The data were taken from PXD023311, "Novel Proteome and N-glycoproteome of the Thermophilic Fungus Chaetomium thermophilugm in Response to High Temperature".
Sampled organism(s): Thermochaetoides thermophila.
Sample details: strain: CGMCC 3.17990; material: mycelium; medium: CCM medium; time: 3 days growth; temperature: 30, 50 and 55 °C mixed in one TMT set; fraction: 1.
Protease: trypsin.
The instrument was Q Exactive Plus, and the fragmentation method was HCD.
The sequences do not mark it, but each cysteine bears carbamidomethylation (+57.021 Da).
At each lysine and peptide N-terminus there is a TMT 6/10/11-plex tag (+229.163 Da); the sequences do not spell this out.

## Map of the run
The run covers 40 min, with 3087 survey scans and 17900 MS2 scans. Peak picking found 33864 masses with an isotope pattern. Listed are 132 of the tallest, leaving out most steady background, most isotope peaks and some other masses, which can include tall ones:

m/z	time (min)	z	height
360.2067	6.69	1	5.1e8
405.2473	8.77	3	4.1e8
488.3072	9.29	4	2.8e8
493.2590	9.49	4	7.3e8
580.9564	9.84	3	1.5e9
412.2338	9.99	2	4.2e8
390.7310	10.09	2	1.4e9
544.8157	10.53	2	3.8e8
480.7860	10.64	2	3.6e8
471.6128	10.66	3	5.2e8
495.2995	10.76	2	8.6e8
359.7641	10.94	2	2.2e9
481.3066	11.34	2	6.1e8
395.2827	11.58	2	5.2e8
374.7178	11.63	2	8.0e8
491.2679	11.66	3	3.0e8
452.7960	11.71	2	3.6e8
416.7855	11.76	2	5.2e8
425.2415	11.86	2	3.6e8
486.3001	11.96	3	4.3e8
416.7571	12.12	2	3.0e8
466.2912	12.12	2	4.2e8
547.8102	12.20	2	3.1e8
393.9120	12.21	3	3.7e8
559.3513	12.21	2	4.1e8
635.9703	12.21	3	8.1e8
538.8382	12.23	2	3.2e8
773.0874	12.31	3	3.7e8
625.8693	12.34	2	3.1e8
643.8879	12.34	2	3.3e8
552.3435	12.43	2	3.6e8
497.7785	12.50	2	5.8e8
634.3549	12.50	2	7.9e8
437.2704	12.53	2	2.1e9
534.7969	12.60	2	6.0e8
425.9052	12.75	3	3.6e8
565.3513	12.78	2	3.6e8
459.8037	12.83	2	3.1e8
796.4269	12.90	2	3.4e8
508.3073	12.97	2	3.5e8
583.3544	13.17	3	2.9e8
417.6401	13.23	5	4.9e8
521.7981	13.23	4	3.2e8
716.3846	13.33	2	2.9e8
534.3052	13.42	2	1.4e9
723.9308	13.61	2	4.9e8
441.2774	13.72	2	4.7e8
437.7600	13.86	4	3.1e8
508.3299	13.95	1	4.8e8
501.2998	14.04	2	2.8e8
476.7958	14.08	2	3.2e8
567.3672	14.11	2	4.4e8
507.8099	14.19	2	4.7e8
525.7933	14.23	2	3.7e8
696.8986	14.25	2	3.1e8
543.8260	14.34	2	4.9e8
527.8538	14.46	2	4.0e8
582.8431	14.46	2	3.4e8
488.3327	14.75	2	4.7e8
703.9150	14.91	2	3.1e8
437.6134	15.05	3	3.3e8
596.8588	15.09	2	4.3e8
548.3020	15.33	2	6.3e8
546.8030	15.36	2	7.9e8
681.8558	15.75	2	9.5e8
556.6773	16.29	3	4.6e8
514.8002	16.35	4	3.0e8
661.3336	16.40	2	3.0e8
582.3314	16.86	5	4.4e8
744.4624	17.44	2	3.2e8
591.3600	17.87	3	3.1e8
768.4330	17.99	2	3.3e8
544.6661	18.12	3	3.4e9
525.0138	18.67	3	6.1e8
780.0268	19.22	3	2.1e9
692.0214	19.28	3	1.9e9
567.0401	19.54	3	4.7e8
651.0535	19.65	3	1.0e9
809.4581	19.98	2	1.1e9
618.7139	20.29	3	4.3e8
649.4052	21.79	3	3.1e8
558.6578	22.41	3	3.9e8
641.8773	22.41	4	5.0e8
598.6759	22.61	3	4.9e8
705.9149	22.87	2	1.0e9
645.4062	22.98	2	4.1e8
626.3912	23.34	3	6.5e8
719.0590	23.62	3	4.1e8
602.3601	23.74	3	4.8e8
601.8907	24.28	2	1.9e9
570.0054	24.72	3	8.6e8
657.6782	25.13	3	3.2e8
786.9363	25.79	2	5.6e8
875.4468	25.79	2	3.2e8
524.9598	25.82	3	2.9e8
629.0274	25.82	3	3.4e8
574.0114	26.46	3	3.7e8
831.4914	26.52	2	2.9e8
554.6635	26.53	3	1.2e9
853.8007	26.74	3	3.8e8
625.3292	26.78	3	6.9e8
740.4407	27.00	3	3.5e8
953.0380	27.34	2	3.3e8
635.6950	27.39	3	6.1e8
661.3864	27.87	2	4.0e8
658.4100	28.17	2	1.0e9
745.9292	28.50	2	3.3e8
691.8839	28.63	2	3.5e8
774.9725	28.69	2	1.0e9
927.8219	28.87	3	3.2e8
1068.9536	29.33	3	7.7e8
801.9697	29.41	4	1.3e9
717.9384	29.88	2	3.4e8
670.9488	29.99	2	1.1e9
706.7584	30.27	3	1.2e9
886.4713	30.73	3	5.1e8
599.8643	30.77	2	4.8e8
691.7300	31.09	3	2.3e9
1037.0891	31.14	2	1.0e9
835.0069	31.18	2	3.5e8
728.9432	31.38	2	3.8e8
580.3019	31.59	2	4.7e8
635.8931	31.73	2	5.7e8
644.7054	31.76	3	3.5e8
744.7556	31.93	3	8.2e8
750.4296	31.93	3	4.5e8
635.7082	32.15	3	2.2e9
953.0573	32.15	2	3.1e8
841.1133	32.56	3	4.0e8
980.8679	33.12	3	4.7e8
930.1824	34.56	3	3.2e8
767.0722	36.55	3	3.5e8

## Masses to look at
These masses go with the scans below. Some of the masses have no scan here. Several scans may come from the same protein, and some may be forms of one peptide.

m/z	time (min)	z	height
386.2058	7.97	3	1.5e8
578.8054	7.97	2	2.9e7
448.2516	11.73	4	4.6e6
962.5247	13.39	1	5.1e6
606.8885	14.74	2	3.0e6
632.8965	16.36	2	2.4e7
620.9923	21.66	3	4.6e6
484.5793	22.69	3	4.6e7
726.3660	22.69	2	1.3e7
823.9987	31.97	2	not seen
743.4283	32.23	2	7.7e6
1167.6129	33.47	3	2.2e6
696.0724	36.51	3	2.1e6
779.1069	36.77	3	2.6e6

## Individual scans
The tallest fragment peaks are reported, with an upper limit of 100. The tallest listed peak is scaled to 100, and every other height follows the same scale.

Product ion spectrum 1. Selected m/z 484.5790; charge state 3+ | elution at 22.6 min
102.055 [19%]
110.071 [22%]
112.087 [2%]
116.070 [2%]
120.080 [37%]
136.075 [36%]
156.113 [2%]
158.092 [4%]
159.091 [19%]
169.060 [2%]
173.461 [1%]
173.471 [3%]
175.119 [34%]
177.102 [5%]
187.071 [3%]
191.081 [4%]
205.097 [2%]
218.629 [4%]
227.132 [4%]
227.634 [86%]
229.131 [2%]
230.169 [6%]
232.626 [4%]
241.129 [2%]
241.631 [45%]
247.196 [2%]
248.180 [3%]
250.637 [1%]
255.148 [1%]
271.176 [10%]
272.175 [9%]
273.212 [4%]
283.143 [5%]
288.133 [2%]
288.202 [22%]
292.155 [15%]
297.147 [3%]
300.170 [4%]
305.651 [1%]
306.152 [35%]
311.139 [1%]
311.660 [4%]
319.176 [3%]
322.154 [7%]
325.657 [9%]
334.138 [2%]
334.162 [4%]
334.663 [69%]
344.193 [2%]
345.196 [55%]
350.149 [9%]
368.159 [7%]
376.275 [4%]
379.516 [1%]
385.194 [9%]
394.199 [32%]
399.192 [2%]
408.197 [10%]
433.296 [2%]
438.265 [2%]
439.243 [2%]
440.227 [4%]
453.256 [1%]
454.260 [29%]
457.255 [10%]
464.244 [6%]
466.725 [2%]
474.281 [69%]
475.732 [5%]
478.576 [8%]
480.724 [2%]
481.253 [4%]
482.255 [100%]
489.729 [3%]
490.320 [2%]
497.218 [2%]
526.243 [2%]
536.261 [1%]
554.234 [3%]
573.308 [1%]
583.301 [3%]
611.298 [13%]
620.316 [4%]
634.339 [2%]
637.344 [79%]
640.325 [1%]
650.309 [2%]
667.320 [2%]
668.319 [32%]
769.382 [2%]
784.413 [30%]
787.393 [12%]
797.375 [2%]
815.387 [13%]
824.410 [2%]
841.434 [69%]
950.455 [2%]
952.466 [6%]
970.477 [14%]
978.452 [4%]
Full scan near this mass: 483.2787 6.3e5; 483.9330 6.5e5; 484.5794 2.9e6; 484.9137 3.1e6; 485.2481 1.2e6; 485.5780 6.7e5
Possible peptides:
* DHEGFYWIR | 0.99
From: Acetyl-coenzyme A synthetase (CTHT_0004420, G0RZW2, Chaetomium thermophilum)
What each peak is:
b2: 482.255
y4: 637.344
y3: 474.281
y6: 841.434
b4++: 334.663
b1: 345.196
b2++: 241.631
imm(F): 120.080
imm(Y): 136.075
b3++: 306.152
y1: 175.119
b4: 668.319
y5: 784.413
a2: 454.260
imm(H): 110.071
y2: 288.202
imm(E): 102.055
imm(W): 159.091
y7: 970.477
b5: 815.387
b3: 611.298
a5: 787.393
b5++: 408.197
y2-NH3: 271.176
y3-NH3: 457.255
int. YW: 350.149
b4-H2O++: 325.657
int. WI-CO: 272.175
p-H2O+++: 478.576
int. YW-CO: 322.154
int. GFY: 368.159
intact tag: 230.169
b2-H2O: 464.244
y7-H2O: 952.466
int. GF-CO: 177.102
int. FY-CO: 283.143
y4-NH3: 620.316
y1-NH3: 158.092
b2-H2O++: 232.626
b6: 978.452
int. WI: 300.170
a3: 583.301
int. EG: 187.071
b3-H2O++: 297.147
y4++: 319.176
b6++: 489.729
y3-NH3++: 229.131
b5-H2O++: 399.192
a6: 950.455
int. EG-H2O: 169.060
b4-H2O: 650.309
y6-NH3: 824.410
int. GF: 205.097
int. EGF: 334.138
b5-H2O: 797.375
imm(R-NH3): 112.087
int. FYW: 497.218
b6-H2O++: 480.724
int. FY: 311.139
a4: 640.325

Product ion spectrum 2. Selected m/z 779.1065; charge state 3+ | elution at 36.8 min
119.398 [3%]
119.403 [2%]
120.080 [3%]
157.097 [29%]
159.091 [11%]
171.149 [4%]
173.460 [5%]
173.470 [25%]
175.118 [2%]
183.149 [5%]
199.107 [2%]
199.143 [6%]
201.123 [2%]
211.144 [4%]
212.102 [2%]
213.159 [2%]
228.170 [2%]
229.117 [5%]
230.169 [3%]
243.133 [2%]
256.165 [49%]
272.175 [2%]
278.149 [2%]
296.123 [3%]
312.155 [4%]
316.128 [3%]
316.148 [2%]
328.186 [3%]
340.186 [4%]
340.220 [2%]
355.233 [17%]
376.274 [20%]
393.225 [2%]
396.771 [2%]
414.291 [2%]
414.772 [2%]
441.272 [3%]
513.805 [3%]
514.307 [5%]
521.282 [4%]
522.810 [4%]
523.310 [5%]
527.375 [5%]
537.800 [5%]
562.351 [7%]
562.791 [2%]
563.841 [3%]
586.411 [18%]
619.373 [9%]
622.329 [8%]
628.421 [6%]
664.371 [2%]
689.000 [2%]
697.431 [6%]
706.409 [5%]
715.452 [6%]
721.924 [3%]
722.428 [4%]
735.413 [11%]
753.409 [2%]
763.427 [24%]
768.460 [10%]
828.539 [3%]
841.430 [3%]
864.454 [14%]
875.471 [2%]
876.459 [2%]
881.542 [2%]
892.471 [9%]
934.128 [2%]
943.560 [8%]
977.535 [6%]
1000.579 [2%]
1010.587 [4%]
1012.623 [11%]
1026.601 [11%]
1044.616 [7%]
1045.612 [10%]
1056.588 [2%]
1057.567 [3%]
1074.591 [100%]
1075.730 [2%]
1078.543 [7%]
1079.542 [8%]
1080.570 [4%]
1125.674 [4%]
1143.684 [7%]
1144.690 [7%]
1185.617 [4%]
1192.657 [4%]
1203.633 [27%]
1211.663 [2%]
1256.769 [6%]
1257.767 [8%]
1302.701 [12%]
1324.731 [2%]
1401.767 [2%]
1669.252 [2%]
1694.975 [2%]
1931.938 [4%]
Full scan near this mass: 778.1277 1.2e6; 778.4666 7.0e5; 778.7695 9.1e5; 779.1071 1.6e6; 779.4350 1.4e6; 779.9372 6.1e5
Possible peptides:
* ALLTSLDTVLWEGSGWK via the M+1 peak | 0.99
From: UBA domain-containing protein (CTHT_0065230, G0SG67, Chaetomium thermophilum)
What each peak is:
y5: 763.427
y1: 376.274
imm(W): 159.091
b8-H2O: 1026.601
b8 M+1: 1045.612
y3: 619.373
y6: 892.471
b10 M+1: 1257.767
b7: 943.560
y7 M+1: 1079.542
b8: 1044.616
y7: 1078.543
y2: 562.351
b9 M+1: 1144.690
b9: 1143.684
b10: 1256.769
b5: 715.452
b4: 628.421
b5-H2O: 697.431
b3: 527.375
y4: 706.409
b9-H2O: 1125.674
intact tag: 230.169
b6: 828.539
b2: 414.291
int. SLD: 316.148

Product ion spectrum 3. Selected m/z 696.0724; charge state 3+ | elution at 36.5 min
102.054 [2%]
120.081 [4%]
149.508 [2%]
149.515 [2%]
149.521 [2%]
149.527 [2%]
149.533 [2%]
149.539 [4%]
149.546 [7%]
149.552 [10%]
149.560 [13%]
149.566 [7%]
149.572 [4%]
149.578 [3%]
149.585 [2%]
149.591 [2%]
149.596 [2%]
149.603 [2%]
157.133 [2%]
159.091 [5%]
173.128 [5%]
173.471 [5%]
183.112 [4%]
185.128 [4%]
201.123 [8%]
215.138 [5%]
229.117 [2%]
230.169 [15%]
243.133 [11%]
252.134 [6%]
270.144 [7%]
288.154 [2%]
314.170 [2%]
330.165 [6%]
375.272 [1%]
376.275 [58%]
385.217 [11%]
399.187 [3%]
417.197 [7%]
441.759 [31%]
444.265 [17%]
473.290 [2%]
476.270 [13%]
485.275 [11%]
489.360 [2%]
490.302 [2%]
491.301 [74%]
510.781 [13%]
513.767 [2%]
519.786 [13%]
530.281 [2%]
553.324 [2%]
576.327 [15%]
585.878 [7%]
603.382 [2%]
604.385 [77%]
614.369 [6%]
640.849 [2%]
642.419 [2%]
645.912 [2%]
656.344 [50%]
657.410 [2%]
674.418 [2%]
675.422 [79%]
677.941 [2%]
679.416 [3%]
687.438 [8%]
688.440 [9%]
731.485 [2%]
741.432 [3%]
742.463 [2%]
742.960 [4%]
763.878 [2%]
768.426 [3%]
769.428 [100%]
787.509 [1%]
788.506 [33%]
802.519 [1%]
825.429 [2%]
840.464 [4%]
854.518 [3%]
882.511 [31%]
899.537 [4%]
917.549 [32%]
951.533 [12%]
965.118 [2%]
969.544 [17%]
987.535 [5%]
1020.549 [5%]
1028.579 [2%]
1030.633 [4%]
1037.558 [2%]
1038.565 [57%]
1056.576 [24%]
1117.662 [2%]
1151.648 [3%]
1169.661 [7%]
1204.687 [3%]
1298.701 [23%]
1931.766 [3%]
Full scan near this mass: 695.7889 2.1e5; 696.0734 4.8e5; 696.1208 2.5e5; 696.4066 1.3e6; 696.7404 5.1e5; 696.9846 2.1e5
Possible peptides:
* VDPDILSSIEIALDK | 0.99
From: RNA polymerase II assembly factor Rtp1 C-terminal domain-containing protein (CTHT_0002900, G0RZG7, Chaetomium thermophilum)
What each peak is:
b5: 769.428
y4: 675.422
y3: 604.385
y2: 491.301
y1: 376.275
b8-H2O: 1038.565
b4: 656.344
y5: 788.506
y6: 917.549
b6: 882.511
b8: 1056.576
b10: 1298.701
b7: 969.544
b2: 444.265
intact tag: 230.169
b7-H2O: 951.533
int. IE: 243.133
int. LS: 201.123
b9: 1169.661
int. SSIE: 417.197
int. LSS-H2O: 270.144
int. SIE: 330.165
int. IE-CO: 215.138
int. LS-CO: 173.128
int. LS-H2O: 183.112
y6-H2O: 899.537
int. IA: 185.128
y7: 1030.633
b9-H2O: 1151.648
a6: 854.518
y9: 1204.687
a5: 741.432
int. LSS: 288.154
a8: 1028.579
y8: 1117.662
int. IA-CO: 157.133
y4-H2O: 657.410
imm(E): 102.054
int. DI: 229.117
int. EIA: 314.170
y2-H2O: 473.290

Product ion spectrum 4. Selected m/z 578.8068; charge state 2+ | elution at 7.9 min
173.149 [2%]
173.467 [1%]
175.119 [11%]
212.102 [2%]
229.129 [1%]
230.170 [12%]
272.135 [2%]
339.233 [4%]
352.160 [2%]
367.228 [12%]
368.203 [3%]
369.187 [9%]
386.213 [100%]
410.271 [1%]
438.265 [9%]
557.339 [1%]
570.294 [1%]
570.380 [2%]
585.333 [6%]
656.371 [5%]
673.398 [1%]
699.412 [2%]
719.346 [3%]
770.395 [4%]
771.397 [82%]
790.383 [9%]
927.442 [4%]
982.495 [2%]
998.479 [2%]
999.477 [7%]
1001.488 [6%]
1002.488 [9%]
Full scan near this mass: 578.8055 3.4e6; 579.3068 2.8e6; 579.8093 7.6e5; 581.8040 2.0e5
Possible peptides:
* HAFADPNR | 0.99
From: Acetyl-coenzyme A synthetase (CTHT_0004420, G0RZW2, Chaetomium thermophilum)
What each peak is:
y3: 386.213
b5: 771.397
b1: 367.228
intact tag: 230.170
y1: 175.119
y3-NH3: 369.187
b2: 438.265
y7: 790.383
b3: 585.333
b4: 656.371
a1: 339.233
y3-H2O: 368.203
y6: 719.346
int. PN: 212.102
y2-NH3: 272.135
b7: 982.495
a2: 410.271
p-NH3++: 570.294
a3: 557.339

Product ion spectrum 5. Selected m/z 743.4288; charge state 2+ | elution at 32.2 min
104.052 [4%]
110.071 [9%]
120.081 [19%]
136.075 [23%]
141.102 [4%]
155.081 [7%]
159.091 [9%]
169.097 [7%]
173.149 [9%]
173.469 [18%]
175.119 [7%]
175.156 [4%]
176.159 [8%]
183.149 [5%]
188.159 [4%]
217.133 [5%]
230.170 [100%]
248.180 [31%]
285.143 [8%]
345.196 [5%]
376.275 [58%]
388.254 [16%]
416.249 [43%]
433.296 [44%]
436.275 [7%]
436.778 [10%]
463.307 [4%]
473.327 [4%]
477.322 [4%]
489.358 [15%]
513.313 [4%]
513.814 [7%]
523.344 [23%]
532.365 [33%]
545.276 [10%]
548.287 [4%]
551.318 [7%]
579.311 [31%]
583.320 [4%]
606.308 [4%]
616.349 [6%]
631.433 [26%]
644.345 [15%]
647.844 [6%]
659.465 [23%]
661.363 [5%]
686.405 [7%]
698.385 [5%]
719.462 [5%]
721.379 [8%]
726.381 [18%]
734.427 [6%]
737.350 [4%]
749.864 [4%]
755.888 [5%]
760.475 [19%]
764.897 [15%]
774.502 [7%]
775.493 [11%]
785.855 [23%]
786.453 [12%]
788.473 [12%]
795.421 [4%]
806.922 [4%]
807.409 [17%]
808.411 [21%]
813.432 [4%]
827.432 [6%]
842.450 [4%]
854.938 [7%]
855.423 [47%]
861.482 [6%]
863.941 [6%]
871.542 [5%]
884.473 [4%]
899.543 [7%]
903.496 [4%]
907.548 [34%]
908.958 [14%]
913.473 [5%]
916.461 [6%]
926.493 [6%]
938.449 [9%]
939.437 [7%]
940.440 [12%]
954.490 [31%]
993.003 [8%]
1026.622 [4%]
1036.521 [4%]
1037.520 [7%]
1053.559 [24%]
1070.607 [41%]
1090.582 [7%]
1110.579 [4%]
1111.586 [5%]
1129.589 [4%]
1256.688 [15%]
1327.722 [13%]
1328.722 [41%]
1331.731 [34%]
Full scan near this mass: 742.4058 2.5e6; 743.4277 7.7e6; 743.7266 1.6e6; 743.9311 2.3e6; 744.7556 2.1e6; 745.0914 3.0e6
Possible peptides:
* WYFEVVGK | 0.99
From: Acetyl-coenzyme A synthetase (CTHT_0004420, G0RZW2, Chaetomium thermophilum)
What each peak is:
intact tag: 230.170
y1: 376.275
b4: 855.423
y2: 433.296
b1: 416.249
y7: 1070.607
y6: 907.548
y3: 532.365
b5: 954.490
b2: 579.311
y4: 631.433
b6: 1053.559
imm(Y): 136.075
imm(F): 120.081
y5: 760.475
b3: 726.381
a1: 388.254
imm(W): 159.091
a2: 551.318
a5: 926.493
p-H2O++: 734.427
a4: 827.432
a3: 698.385
b7 M+1: 1111.586
b7: 1110.579

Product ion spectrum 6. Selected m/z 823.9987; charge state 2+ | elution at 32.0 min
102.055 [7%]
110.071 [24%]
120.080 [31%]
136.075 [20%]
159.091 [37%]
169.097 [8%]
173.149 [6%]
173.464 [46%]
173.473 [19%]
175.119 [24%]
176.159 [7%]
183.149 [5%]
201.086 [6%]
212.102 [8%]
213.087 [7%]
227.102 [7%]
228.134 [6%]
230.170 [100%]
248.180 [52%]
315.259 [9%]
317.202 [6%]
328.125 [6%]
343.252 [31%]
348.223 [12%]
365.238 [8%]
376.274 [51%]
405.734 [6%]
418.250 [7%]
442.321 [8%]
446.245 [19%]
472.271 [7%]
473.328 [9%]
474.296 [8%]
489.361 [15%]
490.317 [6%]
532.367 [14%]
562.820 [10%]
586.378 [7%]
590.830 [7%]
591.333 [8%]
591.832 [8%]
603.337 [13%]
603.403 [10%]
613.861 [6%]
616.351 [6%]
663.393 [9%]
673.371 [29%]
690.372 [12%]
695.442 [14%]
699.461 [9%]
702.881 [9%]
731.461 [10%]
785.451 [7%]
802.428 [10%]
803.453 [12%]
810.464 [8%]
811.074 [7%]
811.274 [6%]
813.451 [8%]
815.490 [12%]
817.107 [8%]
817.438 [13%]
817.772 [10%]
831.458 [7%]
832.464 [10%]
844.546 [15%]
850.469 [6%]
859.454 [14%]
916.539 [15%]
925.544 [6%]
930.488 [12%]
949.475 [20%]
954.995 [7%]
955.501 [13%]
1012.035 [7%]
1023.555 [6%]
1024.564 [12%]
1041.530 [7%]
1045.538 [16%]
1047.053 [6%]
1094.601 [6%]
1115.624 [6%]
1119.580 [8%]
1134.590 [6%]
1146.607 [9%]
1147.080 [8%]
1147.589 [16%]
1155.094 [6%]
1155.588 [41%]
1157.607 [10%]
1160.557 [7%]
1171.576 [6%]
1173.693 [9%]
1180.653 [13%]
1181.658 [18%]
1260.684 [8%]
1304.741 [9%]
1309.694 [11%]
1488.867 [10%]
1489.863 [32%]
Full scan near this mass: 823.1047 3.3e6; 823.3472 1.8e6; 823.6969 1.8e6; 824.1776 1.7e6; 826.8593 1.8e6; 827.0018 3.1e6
Possible peptides:
* LMESIIQAGVK | 0.99
From: RNA polymerase II assembly factor Rtp1 C-terminal domain-containing protein (CTHT_0002900, G0RZG7, Chaetomium thermophilum)
What each peak is:
intact tag: 230.170
y1: 376.274
b1: 343.252
b6: 916.539
y6: 844.546
y3: 532.367
b3: 603.337
b5: 803.453
b4: 690.372
p-NH3++: 815.490
y4: 603.403
y5: 731.461
a1: 315.259
y9: 1173.693
y10: 1304.741
b2: 474.296
imm(E): 102.055
y4-NH3: 586.378
b5-H2O: 785.451
b8: 1115.624

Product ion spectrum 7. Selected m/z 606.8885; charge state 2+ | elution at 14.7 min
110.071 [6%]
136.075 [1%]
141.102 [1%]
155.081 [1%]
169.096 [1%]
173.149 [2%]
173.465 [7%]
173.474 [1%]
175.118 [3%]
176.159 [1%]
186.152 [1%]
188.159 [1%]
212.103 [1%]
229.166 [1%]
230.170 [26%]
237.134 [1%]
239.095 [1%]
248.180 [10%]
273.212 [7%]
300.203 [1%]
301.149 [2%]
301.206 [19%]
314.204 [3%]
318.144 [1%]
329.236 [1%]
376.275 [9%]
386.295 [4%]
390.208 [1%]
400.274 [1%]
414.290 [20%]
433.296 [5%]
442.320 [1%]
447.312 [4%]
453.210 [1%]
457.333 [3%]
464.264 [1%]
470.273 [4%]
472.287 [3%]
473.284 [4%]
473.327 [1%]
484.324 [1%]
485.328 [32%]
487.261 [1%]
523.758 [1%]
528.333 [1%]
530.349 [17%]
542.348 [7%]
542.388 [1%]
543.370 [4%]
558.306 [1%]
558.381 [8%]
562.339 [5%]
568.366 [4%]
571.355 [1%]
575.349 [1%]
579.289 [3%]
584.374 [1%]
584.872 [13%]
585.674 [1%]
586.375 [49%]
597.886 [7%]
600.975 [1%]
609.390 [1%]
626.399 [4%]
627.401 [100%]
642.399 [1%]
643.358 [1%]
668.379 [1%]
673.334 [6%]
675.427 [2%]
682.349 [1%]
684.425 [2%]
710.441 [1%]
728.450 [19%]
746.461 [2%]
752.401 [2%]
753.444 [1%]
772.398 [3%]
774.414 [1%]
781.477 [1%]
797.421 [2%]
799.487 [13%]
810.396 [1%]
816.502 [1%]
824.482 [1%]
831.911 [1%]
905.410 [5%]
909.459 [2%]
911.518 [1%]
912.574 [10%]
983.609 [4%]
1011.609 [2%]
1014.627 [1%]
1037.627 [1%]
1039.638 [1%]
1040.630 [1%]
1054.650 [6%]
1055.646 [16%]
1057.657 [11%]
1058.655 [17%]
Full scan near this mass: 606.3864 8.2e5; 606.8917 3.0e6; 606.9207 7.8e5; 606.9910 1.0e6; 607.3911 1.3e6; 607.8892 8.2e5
Possible peptides:
* ALATPPGK | 0.99
From: Mediator of RNA polymerase II transcription subunit 11 (MED11, G0SH09, Chaetomium thermophilum)
What each peak is:
y4: 627.401
b4: 586.375
b3: 485.328
intact tag: 230.170
b2: 414.290
y5: 728.450
b1: 301.206
y3: 530.349
y6: 799.487
y7: 912.574
y1: 376.275
a4: 558.381
a1: 273.212
p-H2O++: 597.886
y2: 433.296
a2: 386.295
b4-H2O: 568.366
a3: 457.333
y4++: 314.204
y4-H2O: 609.390
int. PG: 155.081
y5-H2O: 710.441
y6-H2O: 781.477

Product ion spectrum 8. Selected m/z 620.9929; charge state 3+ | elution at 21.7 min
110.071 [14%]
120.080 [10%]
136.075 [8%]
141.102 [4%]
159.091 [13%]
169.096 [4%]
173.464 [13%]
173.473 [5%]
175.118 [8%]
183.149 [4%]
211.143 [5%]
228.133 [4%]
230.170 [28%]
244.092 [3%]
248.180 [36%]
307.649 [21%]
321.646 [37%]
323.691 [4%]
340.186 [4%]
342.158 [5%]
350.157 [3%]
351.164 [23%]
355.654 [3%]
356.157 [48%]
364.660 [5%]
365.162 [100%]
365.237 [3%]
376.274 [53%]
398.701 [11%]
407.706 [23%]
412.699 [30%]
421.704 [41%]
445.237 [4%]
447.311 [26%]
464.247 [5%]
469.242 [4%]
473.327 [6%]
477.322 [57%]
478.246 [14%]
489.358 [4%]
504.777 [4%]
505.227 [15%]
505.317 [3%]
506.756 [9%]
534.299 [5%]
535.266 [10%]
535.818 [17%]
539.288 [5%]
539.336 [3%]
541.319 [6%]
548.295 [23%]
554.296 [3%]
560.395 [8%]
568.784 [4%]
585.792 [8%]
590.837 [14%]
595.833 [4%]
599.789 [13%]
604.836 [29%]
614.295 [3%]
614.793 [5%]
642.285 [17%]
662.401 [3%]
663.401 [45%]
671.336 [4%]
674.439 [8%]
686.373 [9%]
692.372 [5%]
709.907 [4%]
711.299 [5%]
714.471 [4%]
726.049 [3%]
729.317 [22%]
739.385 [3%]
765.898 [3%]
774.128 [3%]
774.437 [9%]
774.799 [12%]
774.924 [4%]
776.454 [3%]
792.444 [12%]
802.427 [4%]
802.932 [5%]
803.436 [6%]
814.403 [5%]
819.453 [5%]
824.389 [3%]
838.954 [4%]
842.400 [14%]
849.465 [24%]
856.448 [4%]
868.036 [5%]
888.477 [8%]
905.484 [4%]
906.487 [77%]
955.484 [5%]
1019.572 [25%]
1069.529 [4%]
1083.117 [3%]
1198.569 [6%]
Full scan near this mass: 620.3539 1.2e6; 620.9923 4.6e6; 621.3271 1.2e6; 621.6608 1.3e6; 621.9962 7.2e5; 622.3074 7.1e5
Possible peptides:
* CDHSLLGGEWTK | 0.99
From: Uncharacterized protein (CTHT_0043070, G0SAQ0, Chaetomium thermophilum)
What each peak is:
b4++: 365.162
y6: 906.487
y2: 477.322
y1: 376.274
b4-H2O++: 356.157
y3: 663.401
b5++: 421.704
b3++: 321.646
b5-H2O++: 412.699
intact tag: 230.170
y7: 1019.572
y5: 849.465
b4: 729.317
b3: 642.285
b2: 505.227
b5: 842.400
b6++: 478.246
imm(H): 110.071
imm(W): 159.091
b9++: 599.789
y4: 792.444
b8++: 535.266
b7++: 506.756
y4-H2O: 774.437
y6-H2O: 888.477
b9: 1198.569
a5: 814.403
b6: 955.484
b4-H2O: 711.299
int. LGG: 228.133
b8: 1069.529
y3-NH3++: 323.691
b6-H2O++: 469.242
y6-NH3++: 445.237
int. GGE: 244.092
a3: 614.295
b5-H2O: 824.389

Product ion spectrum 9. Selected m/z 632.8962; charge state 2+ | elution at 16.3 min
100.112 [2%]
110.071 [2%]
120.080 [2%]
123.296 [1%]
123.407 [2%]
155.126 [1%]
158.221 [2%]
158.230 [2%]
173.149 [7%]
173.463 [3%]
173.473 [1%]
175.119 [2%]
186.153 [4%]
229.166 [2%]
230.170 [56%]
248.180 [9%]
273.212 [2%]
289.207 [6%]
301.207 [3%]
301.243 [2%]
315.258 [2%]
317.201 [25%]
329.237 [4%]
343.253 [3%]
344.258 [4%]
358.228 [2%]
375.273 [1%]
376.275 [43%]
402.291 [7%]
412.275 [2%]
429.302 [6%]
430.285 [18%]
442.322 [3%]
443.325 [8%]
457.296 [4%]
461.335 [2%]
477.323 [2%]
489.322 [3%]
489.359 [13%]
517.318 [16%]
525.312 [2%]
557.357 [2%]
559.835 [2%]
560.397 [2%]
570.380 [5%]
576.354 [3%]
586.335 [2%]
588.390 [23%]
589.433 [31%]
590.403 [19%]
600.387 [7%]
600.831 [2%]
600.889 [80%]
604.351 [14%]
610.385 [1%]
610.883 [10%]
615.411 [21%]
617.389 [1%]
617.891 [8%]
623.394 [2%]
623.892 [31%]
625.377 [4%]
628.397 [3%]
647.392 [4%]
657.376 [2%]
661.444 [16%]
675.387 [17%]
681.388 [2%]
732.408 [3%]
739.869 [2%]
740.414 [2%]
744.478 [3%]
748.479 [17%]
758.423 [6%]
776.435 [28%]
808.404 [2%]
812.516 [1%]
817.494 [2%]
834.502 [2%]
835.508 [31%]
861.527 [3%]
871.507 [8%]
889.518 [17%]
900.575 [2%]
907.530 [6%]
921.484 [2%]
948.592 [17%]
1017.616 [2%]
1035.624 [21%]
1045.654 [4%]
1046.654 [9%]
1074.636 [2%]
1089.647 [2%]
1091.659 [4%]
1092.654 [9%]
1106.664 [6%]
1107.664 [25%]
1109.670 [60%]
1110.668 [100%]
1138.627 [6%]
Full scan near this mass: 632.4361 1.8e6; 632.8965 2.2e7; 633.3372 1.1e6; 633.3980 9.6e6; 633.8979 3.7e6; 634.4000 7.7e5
Possible peptides:
* SLSSATIK | 0.99
From: Beta-mannosidase B (CTHT_0073870, G0SHY9, Chaetomium thermophilum)
What each peak is:
intact tag: 230.170
y1: 376.275
p-H2O++: 623.892
y6: 835.508
b6: 776.435
b1: 317.201
y3: 590.403
b2: 430.285
y5: 748.479
b5: 675.387
b7: 889.518
y7: 948.592
y4: 661.444
b3: 517.318
b4: 604.351
y2: 489.359
b7-H2O: 871.507
a2: 402.291
a1: 289.207
b6-H2O: 758.423
a5: 647.392
a4: 576.354
a3: 489.322
a7: 861.527
b5-H2O: 657.376
b2-H2O: 412.275
b4-H2O: 586.335
y6-H2O: 817.494

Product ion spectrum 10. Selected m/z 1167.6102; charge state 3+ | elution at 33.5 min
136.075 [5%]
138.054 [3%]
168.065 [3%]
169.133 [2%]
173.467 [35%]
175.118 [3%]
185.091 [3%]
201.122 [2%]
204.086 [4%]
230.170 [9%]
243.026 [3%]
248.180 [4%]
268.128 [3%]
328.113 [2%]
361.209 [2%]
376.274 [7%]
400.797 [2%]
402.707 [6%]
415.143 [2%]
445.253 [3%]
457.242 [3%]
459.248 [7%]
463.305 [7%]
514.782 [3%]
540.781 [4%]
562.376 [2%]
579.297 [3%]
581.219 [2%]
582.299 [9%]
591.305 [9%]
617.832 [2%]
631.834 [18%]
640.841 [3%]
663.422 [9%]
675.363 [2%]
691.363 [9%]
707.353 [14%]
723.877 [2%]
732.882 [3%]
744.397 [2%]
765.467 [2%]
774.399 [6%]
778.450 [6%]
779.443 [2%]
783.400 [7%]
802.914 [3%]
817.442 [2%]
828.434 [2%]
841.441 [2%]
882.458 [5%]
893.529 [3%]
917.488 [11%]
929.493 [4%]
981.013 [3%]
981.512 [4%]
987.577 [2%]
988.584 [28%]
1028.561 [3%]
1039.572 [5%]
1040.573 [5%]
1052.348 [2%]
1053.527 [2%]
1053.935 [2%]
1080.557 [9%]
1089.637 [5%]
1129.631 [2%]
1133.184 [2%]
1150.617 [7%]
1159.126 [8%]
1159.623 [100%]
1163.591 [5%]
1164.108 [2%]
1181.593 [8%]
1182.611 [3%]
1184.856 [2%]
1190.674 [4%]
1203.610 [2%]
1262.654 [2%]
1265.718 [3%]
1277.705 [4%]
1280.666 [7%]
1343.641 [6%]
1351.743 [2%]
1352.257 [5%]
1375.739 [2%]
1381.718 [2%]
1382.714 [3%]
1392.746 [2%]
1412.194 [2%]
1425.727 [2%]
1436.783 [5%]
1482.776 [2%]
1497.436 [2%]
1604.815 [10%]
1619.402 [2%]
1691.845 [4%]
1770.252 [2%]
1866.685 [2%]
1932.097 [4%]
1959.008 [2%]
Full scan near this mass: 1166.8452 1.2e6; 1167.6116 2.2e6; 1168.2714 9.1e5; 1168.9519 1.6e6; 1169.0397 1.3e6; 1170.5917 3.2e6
Possible peptides:
* YGEQPLYTVTTTLLSPDDSTTPIDTVSK | 0.99
From: Beta-mannosidase B (CTHT_0073870, G0SHY9, Chaetomium thermophilum)
What each peak is:
y7: 988.584
b4: 707.353
b6: 917.488
y13: 1604.815
y4: 663.422
b7: 1080.557
intact tag: 230.170
b8: 1181.593
y2: 463.305
y1: 376.274
b9: 1280.666
y5: 778.450
b8-H2O: 1163.591
imm(Y): 136.075
y8: 1089.637
y14: 1691.845
y9: 1190.674
y10: 1277.705
b10 M+1: 1382.714
b3: 579.297
y13++: 802.914
int. PDD: 328.113
y3: 562.376
y11: 1392.746
int. SPDD: 415.143
b9-H2O: 1262.654
b10: 1381.718
b11: 1482.776

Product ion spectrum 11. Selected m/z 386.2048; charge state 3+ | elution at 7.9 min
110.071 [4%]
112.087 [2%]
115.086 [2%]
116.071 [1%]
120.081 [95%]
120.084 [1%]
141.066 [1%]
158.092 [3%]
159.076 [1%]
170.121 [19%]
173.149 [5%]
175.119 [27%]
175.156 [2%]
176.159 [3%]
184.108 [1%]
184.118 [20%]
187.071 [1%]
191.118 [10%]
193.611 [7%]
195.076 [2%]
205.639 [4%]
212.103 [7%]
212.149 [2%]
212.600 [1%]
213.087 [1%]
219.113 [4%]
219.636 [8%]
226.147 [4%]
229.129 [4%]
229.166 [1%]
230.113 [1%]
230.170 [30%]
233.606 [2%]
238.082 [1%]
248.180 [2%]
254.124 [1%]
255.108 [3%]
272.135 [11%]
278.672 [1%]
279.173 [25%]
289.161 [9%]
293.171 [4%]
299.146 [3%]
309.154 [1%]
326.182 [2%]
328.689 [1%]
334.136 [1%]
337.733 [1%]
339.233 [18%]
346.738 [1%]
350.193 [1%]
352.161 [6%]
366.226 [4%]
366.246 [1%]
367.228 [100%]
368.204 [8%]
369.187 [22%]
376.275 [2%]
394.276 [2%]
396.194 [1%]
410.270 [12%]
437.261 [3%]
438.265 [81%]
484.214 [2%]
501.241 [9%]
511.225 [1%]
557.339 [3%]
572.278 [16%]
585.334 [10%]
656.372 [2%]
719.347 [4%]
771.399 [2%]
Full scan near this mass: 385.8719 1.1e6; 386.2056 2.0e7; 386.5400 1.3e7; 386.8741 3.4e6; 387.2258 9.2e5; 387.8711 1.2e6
Same neutral mass as scan 4, in a different charge state and at about the same time. Shared peaks include that scan's b1, b2, b3, b4, b5, y1 and y6.
Possible peptides:
* HAFADPNR | 0.99
From: Acetyl-coenzyme A synthetase (CTHT_0004420, G0RZW2, Chaetomium thermophilum)
What each peak is:
b1: 367.228
imm(F): 120.081
b2: 438.265
intact tag: 230.170
y1: 175.119
y3-NH3: 369.187
b1++: 184.118
a1: 339.233
y5: 572.278
a2: 410.270
y2-NH3: 272.135
b3: 585.334
int. AF-CO: 191.118
y2: 289.161
y4: 501.241
b2++: 219.636
y3-H2O: 368.204
int. PN: 212.103
y3++: 193.611
b3++: 293.171
int. AF: 219.113
y6: 719.347
imm(H): 110.071
y1-NH3: 158.092
a3: 557.339
y4-NH3: 484.214
imm(R-NH3): 112.087
b5: 771.399
b4: 656.372
int. FAD: 334.136
b4++: 328.689
int. PN-CO: 184.108
int. DP: 213.087
int. AD: 187.071
int. AD-CO: 159.076

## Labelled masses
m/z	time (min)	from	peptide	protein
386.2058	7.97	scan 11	HAFADPNR	Acetyl-coenzyme A synthetase (G0RZW2)
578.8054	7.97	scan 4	HAFADPNR	Acetyl-coenzyme A synthetase (G0RZW2)
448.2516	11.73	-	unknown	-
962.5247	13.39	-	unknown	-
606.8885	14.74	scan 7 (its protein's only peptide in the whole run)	ALATPPGK	MED11 (rests on one peptide)
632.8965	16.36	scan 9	SLSSATIK	Beta-mannosidase B (G0SHY9)
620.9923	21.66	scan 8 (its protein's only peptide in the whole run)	CDHSLLGGEWTK	Uncharacterized protein (G0SAQ0) (rests on one peptide)
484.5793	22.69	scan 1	DHEGFYWIR	Acetyl-coenzyme A synthetase (G0RZW2)
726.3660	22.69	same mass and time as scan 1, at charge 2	DHEGFYWIR	Acetyl-coenzyme A synthetase (G0RZW2)
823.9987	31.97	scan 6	LMESIIQAGVK	RNA polymerase II assembly factor Rtp1 C-terminal domain-containing protein (G0RZG7)
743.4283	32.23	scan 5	WYFEVVGK	Acetyl-coenzyme A synthetase (G0RZW2)
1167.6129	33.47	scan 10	YGEQPLYTVTTTLLSPDDSTTPIDTVSK	Beta-mannosidase B (G0SHY9)
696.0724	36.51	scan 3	VDPDILSSIEIALDK	RNA polymerase II assembly factor Rtp1 C-terminal domain-containing protein (G0RZG7)
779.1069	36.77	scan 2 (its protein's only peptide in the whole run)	ALLTSLDTVLWEGSGWK via the M+1 peak	UBA domain-containing protein (G0SG67) (rests on one peptide)

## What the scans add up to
- Scans 1, 4, 5 and 11: 3 peptides of Acetyl-coenzyme A synthetase (CTHT_0004420, G0RZW2, Chaetomium thermophilum). These scans cover residues 468-475, 778-785 and 888-896 of its 1034 residues.
- Scans 3 and 6: 2 peptides of RNA polymerase II assembly factor Rtp1 C-terminal domain-containing protein (CTHT_0002900, G0RZG7, Chaetomium thermophilum). These scans cover residues 33-43 and 401-415 of its 832 residues.
- Scans 9 and 10: 2 peptides of Beta-mannosidase B (CTHT_0073870, G0SHY9, Chaetomium thermophilum). These scans cover residues 208-215 and 268-295 of its 858 residues.